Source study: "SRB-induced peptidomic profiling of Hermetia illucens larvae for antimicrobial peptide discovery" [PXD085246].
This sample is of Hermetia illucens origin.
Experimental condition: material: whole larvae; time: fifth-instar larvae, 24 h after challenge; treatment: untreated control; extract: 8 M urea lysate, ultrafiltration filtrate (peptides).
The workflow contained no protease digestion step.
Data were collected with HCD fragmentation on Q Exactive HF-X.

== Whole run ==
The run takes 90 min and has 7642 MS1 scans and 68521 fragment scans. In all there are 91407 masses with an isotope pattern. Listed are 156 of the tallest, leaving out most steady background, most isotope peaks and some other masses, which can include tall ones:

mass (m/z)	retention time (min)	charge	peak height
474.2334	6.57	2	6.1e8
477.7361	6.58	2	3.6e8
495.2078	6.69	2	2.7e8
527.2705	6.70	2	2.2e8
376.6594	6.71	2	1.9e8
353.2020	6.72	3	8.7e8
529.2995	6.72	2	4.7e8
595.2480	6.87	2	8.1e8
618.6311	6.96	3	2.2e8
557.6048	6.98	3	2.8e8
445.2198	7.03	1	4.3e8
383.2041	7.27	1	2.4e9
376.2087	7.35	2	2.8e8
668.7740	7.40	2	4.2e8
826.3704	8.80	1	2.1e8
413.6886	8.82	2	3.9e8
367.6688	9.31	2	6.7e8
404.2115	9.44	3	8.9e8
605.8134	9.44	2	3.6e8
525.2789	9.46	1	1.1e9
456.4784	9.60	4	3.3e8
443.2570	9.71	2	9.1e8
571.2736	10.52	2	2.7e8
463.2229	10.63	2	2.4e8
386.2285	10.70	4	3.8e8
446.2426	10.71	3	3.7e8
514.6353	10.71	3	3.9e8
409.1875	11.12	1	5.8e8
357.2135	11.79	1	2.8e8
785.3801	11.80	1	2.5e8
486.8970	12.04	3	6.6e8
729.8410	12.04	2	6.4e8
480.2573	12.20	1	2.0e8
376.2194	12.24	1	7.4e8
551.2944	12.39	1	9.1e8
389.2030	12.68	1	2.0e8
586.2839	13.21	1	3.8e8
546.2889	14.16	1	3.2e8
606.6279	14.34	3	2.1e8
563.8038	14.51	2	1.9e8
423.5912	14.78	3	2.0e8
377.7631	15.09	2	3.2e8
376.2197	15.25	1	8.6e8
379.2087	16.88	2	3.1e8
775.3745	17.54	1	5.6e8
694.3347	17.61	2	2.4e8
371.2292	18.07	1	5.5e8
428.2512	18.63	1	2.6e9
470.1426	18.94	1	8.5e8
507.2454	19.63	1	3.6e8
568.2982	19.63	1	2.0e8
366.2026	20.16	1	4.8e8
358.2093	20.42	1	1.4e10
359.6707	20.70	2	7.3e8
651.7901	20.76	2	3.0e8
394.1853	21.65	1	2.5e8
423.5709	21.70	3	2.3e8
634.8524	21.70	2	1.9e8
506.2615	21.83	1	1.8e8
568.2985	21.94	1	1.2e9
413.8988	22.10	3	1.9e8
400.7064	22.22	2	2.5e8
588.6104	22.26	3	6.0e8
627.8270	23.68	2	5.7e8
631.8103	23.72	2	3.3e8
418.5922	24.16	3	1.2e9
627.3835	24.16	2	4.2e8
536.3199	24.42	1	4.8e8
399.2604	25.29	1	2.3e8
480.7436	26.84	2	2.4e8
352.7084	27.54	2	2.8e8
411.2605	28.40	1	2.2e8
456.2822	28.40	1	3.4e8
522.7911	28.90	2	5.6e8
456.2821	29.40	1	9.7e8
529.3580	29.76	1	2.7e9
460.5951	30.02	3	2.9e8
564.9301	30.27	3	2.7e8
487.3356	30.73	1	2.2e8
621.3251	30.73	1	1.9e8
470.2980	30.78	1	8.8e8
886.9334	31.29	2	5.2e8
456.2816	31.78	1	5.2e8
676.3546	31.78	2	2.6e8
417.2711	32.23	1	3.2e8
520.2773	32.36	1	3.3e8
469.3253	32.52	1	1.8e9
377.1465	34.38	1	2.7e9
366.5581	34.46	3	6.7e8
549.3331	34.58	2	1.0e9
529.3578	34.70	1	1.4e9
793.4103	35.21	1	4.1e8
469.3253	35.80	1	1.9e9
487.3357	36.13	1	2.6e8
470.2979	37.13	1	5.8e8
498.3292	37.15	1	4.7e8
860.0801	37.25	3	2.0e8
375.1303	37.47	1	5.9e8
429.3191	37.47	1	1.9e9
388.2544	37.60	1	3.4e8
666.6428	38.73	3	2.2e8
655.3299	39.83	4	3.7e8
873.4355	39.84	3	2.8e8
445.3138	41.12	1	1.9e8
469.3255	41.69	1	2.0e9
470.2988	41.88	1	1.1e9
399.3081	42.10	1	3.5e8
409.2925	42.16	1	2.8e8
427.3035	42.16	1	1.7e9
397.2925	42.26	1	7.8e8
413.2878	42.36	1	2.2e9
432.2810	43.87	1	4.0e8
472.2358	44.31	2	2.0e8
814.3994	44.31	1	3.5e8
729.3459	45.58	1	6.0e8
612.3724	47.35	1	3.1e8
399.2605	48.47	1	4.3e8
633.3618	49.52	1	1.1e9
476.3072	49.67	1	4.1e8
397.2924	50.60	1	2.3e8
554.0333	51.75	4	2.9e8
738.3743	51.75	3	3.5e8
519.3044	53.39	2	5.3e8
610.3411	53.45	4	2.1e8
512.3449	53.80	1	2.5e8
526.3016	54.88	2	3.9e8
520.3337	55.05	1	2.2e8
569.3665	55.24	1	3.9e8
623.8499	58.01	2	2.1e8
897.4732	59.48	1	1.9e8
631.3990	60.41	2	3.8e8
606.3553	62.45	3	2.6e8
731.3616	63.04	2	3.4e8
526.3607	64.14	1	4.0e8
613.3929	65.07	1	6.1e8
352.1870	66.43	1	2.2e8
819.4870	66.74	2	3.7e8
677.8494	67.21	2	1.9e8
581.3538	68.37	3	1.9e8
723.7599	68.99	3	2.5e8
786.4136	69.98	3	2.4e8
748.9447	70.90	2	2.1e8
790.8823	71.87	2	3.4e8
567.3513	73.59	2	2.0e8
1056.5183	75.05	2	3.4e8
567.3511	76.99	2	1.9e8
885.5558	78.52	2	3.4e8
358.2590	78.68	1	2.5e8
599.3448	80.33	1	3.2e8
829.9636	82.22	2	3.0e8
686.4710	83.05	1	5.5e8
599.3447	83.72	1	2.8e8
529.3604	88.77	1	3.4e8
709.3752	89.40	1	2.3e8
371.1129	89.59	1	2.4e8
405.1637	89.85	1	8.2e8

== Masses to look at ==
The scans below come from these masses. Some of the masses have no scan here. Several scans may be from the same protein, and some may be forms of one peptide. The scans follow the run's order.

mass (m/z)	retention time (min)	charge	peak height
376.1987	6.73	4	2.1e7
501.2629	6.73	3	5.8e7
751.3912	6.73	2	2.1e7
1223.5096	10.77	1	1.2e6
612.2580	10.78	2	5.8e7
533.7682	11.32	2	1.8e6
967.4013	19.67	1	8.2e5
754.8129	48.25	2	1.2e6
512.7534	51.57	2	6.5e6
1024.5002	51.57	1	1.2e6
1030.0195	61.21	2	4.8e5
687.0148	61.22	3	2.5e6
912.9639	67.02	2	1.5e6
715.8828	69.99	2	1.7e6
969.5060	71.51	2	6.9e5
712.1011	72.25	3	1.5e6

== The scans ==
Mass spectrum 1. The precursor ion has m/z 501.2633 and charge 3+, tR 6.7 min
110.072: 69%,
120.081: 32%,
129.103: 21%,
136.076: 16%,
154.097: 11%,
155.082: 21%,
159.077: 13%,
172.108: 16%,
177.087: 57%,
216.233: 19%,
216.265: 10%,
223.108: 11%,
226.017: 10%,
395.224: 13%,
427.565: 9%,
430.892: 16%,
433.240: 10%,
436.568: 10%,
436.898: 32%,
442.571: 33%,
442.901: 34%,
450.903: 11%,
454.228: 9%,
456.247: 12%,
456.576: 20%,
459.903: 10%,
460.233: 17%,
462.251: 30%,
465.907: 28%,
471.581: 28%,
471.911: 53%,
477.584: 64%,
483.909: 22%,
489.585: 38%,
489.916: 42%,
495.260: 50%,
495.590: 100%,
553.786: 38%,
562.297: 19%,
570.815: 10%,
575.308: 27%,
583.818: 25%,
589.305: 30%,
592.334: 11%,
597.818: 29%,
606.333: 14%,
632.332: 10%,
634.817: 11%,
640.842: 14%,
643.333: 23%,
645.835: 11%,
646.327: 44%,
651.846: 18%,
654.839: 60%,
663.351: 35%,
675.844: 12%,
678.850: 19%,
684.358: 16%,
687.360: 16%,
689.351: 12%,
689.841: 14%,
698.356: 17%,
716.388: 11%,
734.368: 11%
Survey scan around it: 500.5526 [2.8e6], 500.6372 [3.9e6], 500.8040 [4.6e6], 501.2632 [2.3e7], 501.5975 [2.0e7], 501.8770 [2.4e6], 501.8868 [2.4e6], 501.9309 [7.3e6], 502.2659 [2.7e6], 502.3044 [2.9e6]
Top candidate: QAFGRRRGPNANSA [good]
Peak identities: 177.087 y2 | 651.846 y12(2+) | 687.360 y13(2+) | 716.388 b6 | 570.815 b10(2+) | 606.333 b11(2+) | 663.351 b12(2+) | 159.077 y2-18 | 643.333 y12-17(2+) | 678.850 y13-17(2+) | 562.297 b10-17(2+) | 597.818 b11-17(2+) | 654.839 b12-17(2+) | 698.356 b13-17(2+) | 172.108 a2 | 495.260 precursor-18(3+) | 495.590 precursor-17(3+) | 120.081 F immonium

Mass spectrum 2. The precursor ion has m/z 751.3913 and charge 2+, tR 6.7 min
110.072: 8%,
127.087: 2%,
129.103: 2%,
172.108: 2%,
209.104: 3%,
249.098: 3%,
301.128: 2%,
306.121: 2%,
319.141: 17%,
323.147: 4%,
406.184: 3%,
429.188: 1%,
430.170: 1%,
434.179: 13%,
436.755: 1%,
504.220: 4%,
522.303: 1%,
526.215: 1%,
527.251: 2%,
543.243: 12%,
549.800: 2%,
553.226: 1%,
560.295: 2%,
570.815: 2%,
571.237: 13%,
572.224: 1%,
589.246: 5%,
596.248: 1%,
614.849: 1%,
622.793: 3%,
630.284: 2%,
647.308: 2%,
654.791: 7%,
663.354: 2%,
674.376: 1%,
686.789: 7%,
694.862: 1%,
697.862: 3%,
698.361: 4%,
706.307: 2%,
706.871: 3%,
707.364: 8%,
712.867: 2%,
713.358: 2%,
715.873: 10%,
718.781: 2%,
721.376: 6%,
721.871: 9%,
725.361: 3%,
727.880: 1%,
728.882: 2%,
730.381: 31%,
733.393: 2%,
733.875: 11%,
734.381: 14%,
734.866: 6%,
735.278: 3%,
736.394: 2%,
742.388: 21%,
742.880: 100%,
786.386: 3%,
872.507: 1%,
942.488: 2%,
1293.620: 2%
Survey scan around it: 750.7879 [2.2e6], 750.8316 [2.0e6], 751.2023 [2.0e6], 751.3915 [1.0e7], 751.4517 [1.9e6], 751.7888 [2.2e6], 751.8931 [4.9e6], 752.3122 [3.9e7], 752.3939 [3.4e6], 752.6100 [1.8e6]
Top candidate: QAFGRRRGPNANSA [firm]
Peak identities: 630.284 y7 | 786.386 y8 | 942.488 y9 | 549.800 y10(2+) | 560.295 b5 | 872.507 b7 | 436.755 b7(2+) | 570.815 b10(2+) | 663.354 b12(2+) | 706.871 b13(2+) | 697.862 b13-18(2+) | 698.361 b13-17(2+) | 172.108 a2 | 742.388 precursor-18(2+) | 742.880 precursor-17(2+)

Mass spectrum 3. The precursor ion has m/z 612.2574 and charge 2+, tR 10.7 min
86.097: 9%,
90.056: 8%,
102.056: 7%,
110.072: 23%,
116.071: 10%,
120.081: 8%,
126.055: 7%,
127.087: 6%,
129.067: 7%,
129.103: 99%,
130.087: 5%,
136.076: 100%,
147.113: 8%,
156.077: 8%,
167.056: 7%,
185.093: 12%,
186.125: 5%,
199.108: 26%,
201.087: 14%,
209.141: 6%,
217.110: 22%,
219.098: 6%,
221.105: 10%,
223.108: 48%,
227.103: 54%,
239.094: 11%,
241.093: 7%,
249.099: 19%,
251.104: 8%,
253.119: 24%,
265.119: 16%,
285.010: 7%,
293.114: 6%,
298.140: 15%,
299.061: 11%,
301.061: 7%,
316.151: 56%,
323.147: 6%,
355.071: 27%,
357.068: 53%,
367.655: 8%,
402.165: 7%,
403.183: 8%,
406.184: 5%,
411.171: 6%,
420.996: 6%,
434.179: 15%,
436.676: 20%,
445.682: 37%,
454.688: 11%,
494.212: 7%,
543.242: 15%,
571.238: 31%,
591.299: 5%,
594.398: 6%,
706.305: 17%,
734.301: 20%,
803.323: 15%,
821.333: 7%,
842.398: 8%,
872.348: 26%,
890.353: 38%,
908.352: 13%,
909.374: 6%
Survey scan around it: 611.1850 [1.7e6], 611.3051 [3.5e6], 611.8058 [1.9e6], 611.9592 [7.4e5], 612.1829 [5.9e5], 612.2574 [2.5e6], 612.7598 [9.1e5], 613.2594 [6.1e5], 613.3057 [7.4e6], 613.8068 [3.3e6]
Top candidate: (-17.03)-QHGQHYSSPEA [firm]
Peak identities: 90.056 y1 | 219.098 y2 | 316.151 y3 | 403.183 y4 | 249.099 b2 | 434.179 b4 | 571.238 b5 | 734.301 b6 | 367.655 b6(2+) | 821.333 b7 | 411.171 b7(2+) | 454.688 b8(2+) | 201.087 y2-18 | 298.140 y3-18 | 803.323 b7-18 | 402.165 b7-18(2+) | 890.353 b8-18 | 445.682 b8-18(2+) | 494.212 b9-18(2+) | 221.105 a2 | 406.184 a4 | 543.242 a5 | 706.305 a6 | 185.093 internal SP | 199.108 internal PE-28 | 223.108 internal YS-28 | 227.103 internal PE | 251.104 internal YS | 323.147 internal HGQ | 102.056 E immonium | 110.072 H immonium | 136.076 Y immonium

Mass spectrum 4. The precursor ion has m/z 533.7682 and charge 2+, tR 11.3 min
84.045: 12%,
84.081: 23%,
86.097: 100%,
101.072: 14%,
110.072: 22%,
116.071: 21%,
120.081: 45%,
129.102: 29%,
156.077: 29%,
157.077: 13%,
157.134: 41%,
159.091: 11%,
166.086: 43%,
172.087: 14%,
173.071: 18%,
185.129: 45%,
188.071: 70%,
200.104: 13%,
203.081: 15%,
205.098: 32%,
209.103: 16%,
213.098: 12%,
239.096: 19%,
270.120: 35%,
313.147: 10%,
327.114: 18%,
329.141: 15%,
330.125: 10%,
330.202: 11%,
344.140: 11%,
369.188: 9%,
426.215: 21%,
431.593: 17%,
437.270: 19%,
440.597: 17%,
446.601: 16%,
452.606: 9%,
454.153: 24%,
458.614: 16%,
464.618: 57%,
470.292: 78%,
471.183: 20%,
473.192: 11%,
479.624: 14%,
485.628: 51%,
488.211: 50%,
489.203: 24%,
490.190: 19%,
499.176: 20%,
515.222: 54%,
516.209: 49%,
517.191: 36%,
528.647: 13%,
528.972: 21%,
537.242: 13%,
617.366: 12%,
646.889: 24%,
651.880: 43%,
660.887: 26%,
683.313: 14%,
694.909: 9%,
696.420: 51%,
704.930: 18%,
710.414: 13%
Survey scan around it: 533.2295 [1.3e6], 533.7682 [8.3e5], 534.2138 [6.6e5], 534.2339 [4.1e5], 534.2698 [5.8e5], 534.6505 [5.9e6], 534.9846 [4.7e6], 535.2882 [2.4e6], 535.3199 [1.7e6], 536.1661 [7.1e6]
Top candidate: IAAQEQGVGGH [firm]
Peak identities: 156.077 y1 | 213.098 y2 | 270.120 y3 | 369.188 y4 | 426.215 y5 | 683.313 y7 | 185.129 b2 | 537.242 y6-17 | 157.134 a2 | 84.045 E-18 immonium | 86.097 L/I immonium | 101.072 Q immonium | 110.072 H immonium

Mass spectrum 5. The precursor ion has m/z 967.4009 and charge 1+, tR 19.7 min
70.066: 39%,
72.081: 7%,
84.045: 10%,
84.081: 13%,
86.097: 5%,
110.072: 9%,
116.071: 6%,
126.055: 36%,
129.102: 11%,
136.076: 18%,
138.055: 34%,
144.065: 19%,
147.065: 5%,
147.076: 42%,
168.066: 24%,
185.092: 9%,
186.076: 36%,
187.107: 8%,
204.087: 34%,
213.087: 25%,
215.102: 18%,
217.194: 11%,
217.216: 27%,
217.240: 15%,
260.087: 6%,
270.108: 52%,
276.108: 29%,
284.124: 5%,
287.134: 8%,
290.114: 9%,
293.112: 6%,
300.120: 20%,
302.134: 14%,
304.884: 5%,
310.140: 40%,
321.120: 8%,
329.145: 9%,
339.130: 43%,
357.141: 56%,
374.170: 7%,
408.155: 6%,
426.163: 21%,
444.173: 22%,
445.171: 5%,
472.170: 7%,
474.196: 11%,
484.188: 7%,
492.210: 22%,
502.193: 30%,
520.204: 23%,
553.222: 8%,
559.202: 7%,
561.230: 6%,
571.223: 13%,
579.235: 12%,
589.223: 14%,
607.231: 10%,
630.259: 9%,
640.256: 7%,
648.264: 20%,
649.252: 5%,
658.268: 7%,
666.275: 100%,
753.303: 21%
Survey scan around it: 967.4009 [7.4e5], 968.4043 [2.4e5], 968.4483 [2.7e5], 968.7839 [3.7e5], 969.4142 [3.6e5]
Top candidate: DVSPDGSYQ [firm]
Peak identities: 147.076 y1 | 310.140 y2 | 666.275 y6 | 753.303 y7 | 215.102 b2 | 302.134 b3 | 658.268 b7 | 648.264 y6-18 | 649.252 y6-17 | 553.222 b6-18 | 640.256 b7-18 | 187.107 a2 | 260.087 internal DGS | 270.108 internal PDG | 300.120 internal SPD | 357.141 internal SPDG | 520.204 internal PDGSY | 70.066 P immonium | 72.081 V immonium | 84.045 Q-17 immonium | 136.076 Y immonium

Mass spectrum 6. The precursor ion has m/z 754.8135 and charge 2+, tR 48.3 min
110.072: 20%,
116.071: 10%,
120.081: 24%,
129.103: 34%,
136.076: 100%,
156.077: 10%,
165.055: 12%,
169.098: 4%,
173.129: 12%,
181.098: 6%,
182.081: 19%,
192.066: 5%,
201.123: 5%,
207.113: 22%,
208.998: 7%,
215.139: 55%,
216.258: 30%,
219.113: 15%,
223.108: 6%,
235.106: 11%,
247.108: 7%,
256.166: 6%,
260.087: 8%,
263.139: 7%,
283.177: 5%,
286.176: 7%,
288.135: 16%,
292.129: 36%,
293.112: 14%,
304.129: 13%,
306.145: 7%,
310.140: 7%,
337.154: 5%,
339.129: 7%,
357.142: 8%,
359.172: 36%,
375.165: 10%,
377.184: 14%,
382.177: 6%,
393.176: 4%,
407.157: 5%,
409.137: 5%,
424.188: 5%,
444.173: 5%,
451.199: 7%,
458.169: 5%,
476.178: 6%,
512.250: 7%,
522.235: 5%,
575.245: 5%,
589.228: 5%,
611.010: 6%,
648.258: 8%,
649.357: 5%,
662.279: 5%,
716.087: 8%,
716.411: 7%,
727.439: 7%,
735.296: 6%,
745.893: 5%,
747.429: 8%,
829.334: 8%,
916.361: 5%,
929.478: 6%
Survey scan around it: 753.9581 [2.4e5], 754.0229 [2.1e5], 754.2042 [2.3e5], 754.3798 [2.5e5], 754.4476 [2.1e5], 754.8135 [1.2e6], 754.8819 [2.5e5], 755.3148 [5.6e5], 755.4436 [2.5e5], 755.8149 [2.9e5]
Top candidate: SFGSDVSPDGSYQY [good]
Peak identities: 182.081 y1 | 310.140 y2 | 829.334 y7 | 916.361 y8 | 235.106 b2 | 292.129 b3 | 293.112 y2-17 | 476.178 b5-18 | 575.245 b6-18 | 662.279 b7-18 | 207.113 a2 | 260.087 internal GSD | 357.142 internal SPDG | 407.157 internal FGSD | 648.258 internal PDGSYQ | 120.081 F immonium | 136.076 Y immonium

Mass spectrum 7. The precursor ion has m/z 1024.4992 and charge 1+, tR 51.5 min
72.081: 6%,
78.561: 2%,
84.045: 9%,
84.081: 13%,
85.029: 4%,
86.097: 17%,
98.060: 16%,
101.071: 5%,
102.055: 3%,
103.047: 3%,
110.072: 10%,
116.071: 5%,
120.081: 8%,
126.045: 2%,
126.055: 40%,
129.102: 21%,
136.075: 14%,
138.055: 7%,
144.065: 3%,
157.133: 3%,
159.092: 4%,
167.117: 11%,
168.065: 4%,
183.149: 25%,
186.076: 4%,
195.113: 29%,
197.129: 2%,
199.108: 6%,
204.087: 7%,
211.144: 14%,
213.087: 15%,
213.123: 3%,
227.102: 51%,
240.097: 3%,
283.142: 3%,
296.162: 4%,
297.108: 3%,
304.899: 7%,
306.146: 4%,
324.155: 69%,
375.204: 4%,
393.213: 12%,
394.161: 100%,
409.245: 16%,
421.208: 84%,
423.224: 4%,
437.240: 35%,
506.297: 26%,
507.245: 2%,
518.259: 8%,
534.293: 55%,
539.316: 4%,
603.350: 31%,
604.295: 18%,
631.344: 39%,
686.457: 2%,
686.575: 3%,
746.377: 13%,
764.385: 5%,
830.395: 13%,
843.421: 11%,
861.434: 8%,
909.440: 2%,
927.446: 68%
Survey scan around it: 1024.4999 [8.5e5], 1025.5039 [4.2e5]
Top candidate: PPPEPIPDY [good]
Peak identities: 297.108 y2 | 394.161 y3 | 507.245 y4 | 604.295 y5 | 830.395 y7 | 927.446 y8 | 195.113 b2 | 421.208 b4 | 518.259 b5 | 631.344 b6 | 843.421 b8 | 909.440 y8-18 | 167.117 a2 | 393.213 a4 | 603.350 a6 | 183.149 internal PI-28 | 199.108 internal PE-28 | 211.144 internal PI | 213.087 internal PD | 227.102 internal PE | 306.146 internal PPE-18 | 324.155 internal PPE | 423.224 internal PIPD | 437.240 internal PEPI | 534.293 internal PPEPI | 84.045 E-18 immonium | 86.097 L/I immonium | 102.055 E immonium | 136.075 Y immonium

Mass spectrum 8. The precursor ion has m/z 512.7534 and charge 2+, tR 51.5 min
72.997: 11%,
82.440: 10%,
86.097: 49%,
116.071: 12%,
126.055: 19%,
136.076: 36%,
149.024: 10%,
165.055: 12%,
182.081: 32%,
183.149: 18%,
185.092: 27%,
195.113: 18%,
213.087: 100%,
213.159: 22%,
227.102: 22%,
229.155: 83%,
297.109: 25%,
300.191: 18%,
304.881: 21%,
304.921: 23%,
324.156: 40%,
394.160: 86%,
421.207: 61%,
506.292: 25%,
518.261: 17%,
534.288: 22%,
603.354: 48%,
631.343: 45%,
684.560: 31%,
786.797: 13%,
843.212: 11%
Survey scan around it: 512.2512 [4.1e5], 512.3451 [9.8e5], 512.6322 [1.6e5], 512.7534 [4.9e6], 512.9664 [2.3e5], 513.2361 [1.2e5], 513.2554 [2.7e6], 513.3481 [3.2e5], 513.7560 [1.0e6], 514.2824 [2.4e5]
Same neutral mass as scan 7, in a different charge state and at about the same time. Shared peaks include that scan's b2, b4, b5, b6, y2 and y3.
Top candidate: PPPEPIPDY [firm]
Peak identities: 182.081 y1 | 297.109 y2 | 394.160 y3 | 195.113 b2 | 421.207 b4 | 518.261 b5 | 631.343 b6 | 324.156 internal PPE | 534.288 internal PPEPI | 86.097 L/I immonium | 136.076 Y immonium

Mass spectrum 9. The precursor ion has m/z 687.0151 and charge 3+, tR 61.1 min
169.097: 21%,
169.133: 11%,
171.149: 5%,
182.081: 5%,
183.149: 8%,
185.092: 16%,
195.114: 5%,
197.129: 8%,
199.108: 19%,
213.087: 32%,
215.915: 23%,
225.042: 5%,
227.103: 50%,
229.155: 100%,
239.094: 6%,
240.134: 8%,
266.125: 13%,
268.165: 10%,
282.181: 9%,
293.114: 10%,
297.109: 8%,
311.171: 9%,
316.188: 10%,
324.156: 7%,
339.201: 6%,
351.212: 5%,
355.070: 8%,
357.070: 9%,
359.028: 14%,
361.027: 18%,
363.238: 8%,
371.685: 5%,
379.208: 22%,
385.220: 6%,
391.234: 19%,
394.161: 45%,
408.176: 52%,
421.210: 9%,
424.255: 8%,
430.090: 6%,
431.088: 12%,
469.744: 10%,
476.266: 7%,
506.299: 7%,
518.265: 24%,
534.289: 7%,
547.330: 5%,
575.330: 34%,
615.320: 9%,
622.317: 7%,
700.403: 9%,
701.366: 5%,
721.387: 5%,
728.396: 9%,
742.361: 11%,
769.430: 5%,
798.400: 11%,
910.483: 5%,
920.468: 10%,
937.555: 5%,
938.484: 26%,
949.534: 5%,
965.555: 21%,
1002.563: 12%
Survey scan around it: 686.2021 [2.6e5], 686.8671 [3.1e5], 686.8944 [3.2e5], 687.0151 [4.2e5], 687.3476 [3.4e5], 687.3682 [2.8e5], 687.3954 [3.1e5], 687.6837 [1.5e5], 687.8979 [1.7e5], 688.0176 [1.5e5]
Against scan 8, the neutral mass is about 1034.53 Da heavier. Shared peaks include that scan's y1, y2 and y3.
Top candidate: HPEGAHLPVPPPPEPIPDY [good]
Peak identities: 182.081 y1 | 297.109 y2 | 394.161 y3 | 742.361 b7 | 371.685 b7(2+) | 938.484 b9 | 469.744 b9(2+) | 518.265 b10(2+) | 615.320 b12(2+) | 920.468 b9-18 | 910.483 a9

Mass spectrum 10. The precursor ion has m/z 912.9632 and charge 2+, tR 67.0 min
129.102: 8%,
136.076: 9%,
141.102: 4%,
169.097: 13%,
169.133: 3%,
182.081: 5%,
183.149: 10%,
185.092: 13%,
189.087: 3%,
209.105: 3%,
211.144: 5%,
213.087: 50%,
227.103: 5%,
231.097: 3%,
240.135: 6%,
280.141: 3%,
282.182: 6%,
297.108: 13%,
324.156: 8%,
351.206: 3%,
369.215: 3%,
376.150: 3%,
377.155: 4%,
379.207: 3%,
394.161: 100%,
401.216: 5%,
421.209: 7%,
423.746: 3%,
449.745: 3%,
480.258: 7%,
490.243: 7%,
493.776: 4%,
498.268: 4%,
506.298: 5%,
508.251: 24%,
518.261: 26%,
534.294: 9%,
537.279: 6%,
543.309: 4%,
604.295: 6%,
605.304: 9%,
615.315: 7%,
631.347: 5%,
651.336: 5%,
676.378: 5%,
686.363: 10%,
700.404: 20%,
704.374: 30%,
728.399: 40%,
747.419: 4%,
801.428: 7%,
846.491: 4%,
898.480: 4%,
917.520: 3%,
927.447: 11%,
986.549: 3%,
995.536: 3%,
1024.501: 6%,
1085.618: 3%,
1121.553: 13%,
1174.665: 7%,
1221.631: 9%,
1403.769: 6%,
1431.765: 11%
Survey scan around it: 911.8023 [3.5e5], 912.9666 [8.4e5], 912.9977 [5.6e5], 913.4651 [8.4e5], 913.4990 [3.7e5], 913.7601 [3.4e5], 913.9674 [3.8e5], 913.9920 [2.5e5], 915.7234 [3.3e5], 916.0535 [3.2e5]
Compared with scan 9, the neutral mass is about 234.11 Da lighter. Shared peaks include that scan's y1, y2 and y3. Shifted by that mass, divided by the ion's charge: that scan's b7 to 508.251 (b5 here), b9 to 704.374 (b7 here), b10(2+) to 401.216 (b8(2+) here), b12(2+) to 498.268 (b10(2+) here).
Top candidate: EGAHLPVPPPPEPIPDY [firm]
Peak identities: 182.081 y1 | 297.108 y2 | 394.161 y3 | 604.295 y5 | 927.447 y8 | 1024.501 y9 | 1121.553 y10 | 508.251 b5 | 605.304 b6 | 704.374 b7 | 801.428 b8 | 401.216 b8(2+) | 898.480 b9 | 449.745 b9(2+) | 995.536 b10 | 498.268 b10(2+) | 1221.631 b12 | 1431.765 b14 | 376.150 y3-18 | 377.155 b4-18 | 490.243 b5-18 | 686.363 b7-18 | 480.258 a5 | 676.378 a7 | 1403.769 a14 | 183.149 internal LP-28 | 185.092 internal PD-28 | 209.105 internal AH | 211.144 internal LP | 213.087 internal PD | 227.103 internal PE | 324.156 internal PPE | 379.207 internal GAHL | 421.209 internal PPPE | 518.261 internal PPPPE | 534.294 internal PPEPI | 615.315 internal PPPPEP | 631.347 internal PPPEPI | 136.076 Y immonium

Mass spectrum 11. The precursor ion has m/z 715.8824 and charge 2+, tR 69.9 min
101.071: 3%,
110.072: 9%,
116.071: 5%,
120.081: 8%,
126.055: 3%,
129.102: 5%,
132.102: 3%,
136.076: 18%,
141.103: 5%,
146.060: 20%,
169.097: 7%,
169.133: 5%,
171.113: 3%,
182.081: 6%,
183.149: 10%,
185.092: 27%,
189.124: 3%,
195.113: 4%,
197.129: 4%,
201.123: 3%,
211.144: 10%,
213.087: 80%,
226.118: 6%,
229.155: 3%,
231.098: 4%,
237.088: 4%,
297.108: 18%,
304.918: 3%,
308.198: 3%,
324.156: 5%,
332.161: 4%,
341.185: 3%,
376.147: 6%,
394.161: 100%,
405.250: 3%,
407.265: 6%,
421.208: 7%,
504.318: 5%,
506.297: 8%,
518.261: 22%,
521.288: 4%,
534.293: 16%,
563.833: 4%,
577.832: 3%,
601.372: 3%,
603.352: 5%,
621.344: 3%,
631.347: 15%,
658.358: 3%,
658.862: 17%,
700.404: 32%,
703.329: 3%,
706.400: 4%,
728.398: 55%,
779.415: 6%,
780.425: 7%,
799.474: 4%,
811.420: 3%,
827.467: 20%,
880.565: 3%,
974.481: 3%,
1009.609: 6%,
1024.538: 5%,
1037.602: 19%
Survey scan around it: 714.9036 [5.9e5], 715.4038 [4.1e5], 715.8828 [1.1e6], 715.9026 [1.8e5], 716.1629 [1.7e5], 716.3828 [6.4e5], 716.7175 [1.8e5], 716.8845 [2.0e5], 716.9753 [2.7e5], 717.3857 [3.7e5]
Compared with scan 10, the neutral mass is about 394.16 Da lighter. Shared peaks include that scan's y1, y2 and y3. Shifted by that mass: that scan's b6 to 211.144 (b2 here), b8 to 407.265 (b4 here), b9 to 504.318 (b5 here), b10 to 601.372 (b6 here), b12 to 827.467 (b8 here).
Top candidate: LPVPPPPEPIPDY [firm]
Peak identities: 182.081 y1 | 297.108 y2 | 394.161 y3 | 211.144 b2 | 407.265 b4 | 504.318 b5 | 601.372 b6 | 827.467 b8 | 1037.602 b10 | 376.147 y3-18 | 183.149 a2 | 799.474 a8 | 1009.609 a10 | 308.198 internal PIP | 324.156 internal PPE | 421.208 internal PPPE | 518.261 internal PPPPE | 534.293 internal PPEPI | 631.347 internal PPPEPI | 136.076 Y immonium

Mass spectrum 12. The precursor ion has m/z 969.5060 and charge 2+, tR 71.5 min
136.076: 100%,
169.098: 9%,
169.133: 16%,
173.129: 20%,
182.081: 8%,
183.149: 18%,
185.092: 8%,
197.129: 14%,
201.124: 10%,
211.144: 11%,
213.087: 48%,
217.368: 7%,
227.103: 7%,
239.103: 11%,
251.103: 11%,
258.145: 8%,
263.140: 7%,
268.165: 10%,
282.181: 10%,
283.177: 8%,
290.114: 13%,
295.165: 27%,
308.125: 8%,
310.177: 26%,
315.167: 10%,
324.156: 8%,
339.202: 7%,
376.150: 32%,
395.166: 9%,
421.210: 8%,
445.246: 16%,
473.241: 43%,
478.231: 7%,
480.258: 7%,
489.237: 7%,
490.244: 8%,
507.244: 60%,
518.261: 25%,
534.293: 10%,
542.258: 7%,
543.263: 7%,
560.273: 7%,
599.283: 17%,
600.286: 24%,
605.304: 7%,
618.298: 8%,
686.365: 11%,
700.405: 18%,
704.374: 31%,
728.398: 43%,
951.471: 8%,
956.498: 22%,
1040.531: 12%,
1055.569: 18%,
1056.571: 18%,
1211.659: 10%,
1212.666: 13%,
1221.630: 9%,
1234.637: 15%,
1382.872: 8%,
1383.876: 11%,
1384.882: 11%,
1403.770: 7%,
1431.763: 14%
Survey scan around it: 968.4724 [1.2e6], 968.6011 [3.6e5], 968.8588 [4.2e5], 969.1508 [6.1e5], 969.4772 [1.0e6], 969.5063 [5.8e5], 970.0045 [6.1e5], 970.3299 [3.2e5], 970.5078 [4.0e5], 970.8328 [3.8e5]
Relative to scan 10, this peptide measures about 113.09 Da heavier. The peaks in common include scan 10's b6, b7, b12 and b14. Moved by the same mass: scan 10's y1 to 295.165 (y2 here), y3 to 507.244 (y4 here), y8 to 1040.531 (y9 here), y10 to 1234.637 (y11 here).
Top candidate: EGAHLPVPPPPEPIPDYI [good]
Peak identities: 295.165 y2 | 507.244 y4 | 1040.531 y9 | 1234.637 y11 | 395.166 b4 | 605.304 b6 | 704.374 b7 | 1221.630 b12 | 1431.763 b14 | 489.237 y4-18 | 490.244 b5-18 | 686.365 b7-18 | 1403.770 a14 | 324.156 internal PPE | 376.150 internal PDY | 421.210 internal PPPE | 518.261 internal PPPPE | 534.293 internal PPEPI | 136.076 Y immonium

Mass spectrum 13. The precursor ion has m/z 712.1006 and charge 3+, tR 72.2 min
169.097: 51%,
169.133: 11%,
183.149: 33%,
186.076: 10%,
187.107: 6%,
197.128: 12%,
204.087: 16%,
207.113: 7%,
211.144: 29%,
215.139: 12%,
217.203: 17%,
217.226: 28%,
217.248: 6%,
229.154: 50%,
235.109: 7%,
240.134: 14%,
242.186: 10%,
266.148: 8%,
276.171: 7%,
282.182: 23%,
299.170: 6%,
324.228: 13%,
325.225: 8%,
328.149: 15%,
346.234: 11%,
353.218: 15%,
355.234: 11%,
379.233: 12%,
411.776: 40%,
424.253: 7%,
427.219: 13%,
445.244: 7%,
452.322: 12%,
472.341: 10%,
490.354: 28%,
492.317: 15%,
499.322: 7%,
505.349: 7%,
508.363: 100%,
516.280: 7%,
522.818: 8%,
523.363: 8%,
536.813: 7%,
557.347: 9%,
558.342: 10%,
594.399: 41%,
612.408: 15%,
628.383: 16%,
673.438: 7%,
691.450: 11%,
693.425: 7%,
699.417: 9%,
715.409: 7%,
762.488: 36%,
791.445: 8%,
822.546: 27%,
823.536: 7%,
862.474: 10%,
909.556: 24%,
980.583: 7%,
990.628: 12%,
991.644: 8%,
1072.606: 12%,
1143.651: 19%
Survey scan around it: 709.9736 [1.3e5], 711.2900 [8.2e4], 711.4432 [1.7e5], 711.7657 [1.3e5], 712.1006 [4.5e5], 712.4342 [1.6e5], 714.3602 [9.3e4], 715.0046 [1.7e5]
Top candidate: unassigned

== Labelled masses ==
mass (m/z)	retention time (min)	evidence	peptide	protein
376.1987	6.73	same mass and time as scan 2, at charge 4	QAFGRRRGPNANSA	Ubiquitin-like domain-containing protein (A0A7R8V3I6)
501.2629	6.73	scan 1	QAFGRRRGPNANSA	Ubiquitin-like domain-containing protein (A0A7R8V3I6)
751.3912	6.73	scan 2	QAFGRRRGPNANSA	Ubiquitin-like domain-containing protein (A0A7R8V3I6)
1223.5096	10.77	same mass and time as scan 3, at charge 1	(-17.03)-QHGQHYSSPEA	Pupal cuticle protein Edg-78E (A0A7R8V0P3)
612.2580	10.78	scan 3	(-17.03)-QHGQHYSSPEA	Pupal cuticle protein Edg-78E (A0A7R8V0P3)
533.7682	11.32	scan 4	IAAQEQGVGGH	Pupal cuticle protein Edg-78E (A0A7R8V0P3)
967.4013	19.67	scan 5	DVSPDGSYQ	Pupal cuticle protein Edg-78E (A0A7R8V0P3)
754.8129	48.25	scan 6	SFGSDVSPDGSYQY	Pupal cuticle protein Edg-78E (A0A7R8V0P3)
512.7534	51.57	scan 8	PPPEPIPDY	Pupal cuticle protein Edg-78E (A0A7R8V0P3)
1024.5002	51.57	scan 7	PPPEPIPDY	Pupal cuticle protein Edg-78E (A0A7R8V0P3)
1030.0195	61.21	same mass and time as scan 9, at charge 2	HPEGAHLPVPPPPEPIPDY	Pupal cuticle protein Edg-78E (A0A7R8V0P3)
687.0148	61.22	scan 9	HPEGAHLPVPPPPEPIPDY	Pupal cuticle protein Edg-78E (A0A7R8V0P3)
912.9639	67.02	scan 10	EGAHLPVPPPPEPIPDY	Pupal cuticle protein Edg-78E (A0A7R8V0P3)
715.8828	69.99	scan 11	LPVPPPPEPIPDY	Pupal cuticle protein Edg-78E (A0A7R8V0P3)
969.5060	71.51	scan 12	EGAHLPVPPPPEPIPDYI	Pupal cuticle protein Edg-78E (A0A7R8V0P3)
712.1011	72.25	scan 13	unknown	-

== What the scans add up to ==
- Scans 3, 4, 5, 6, 7, 8, 9, 10, 11 and 12: 9 peptides of Pupal cuticle protein Edg-78E (HERILL_LOCUS13158, A0A7R8V0P3). These scans cover residues 17-27, 33-46, 54-64 and 92-111 of its 134 residues.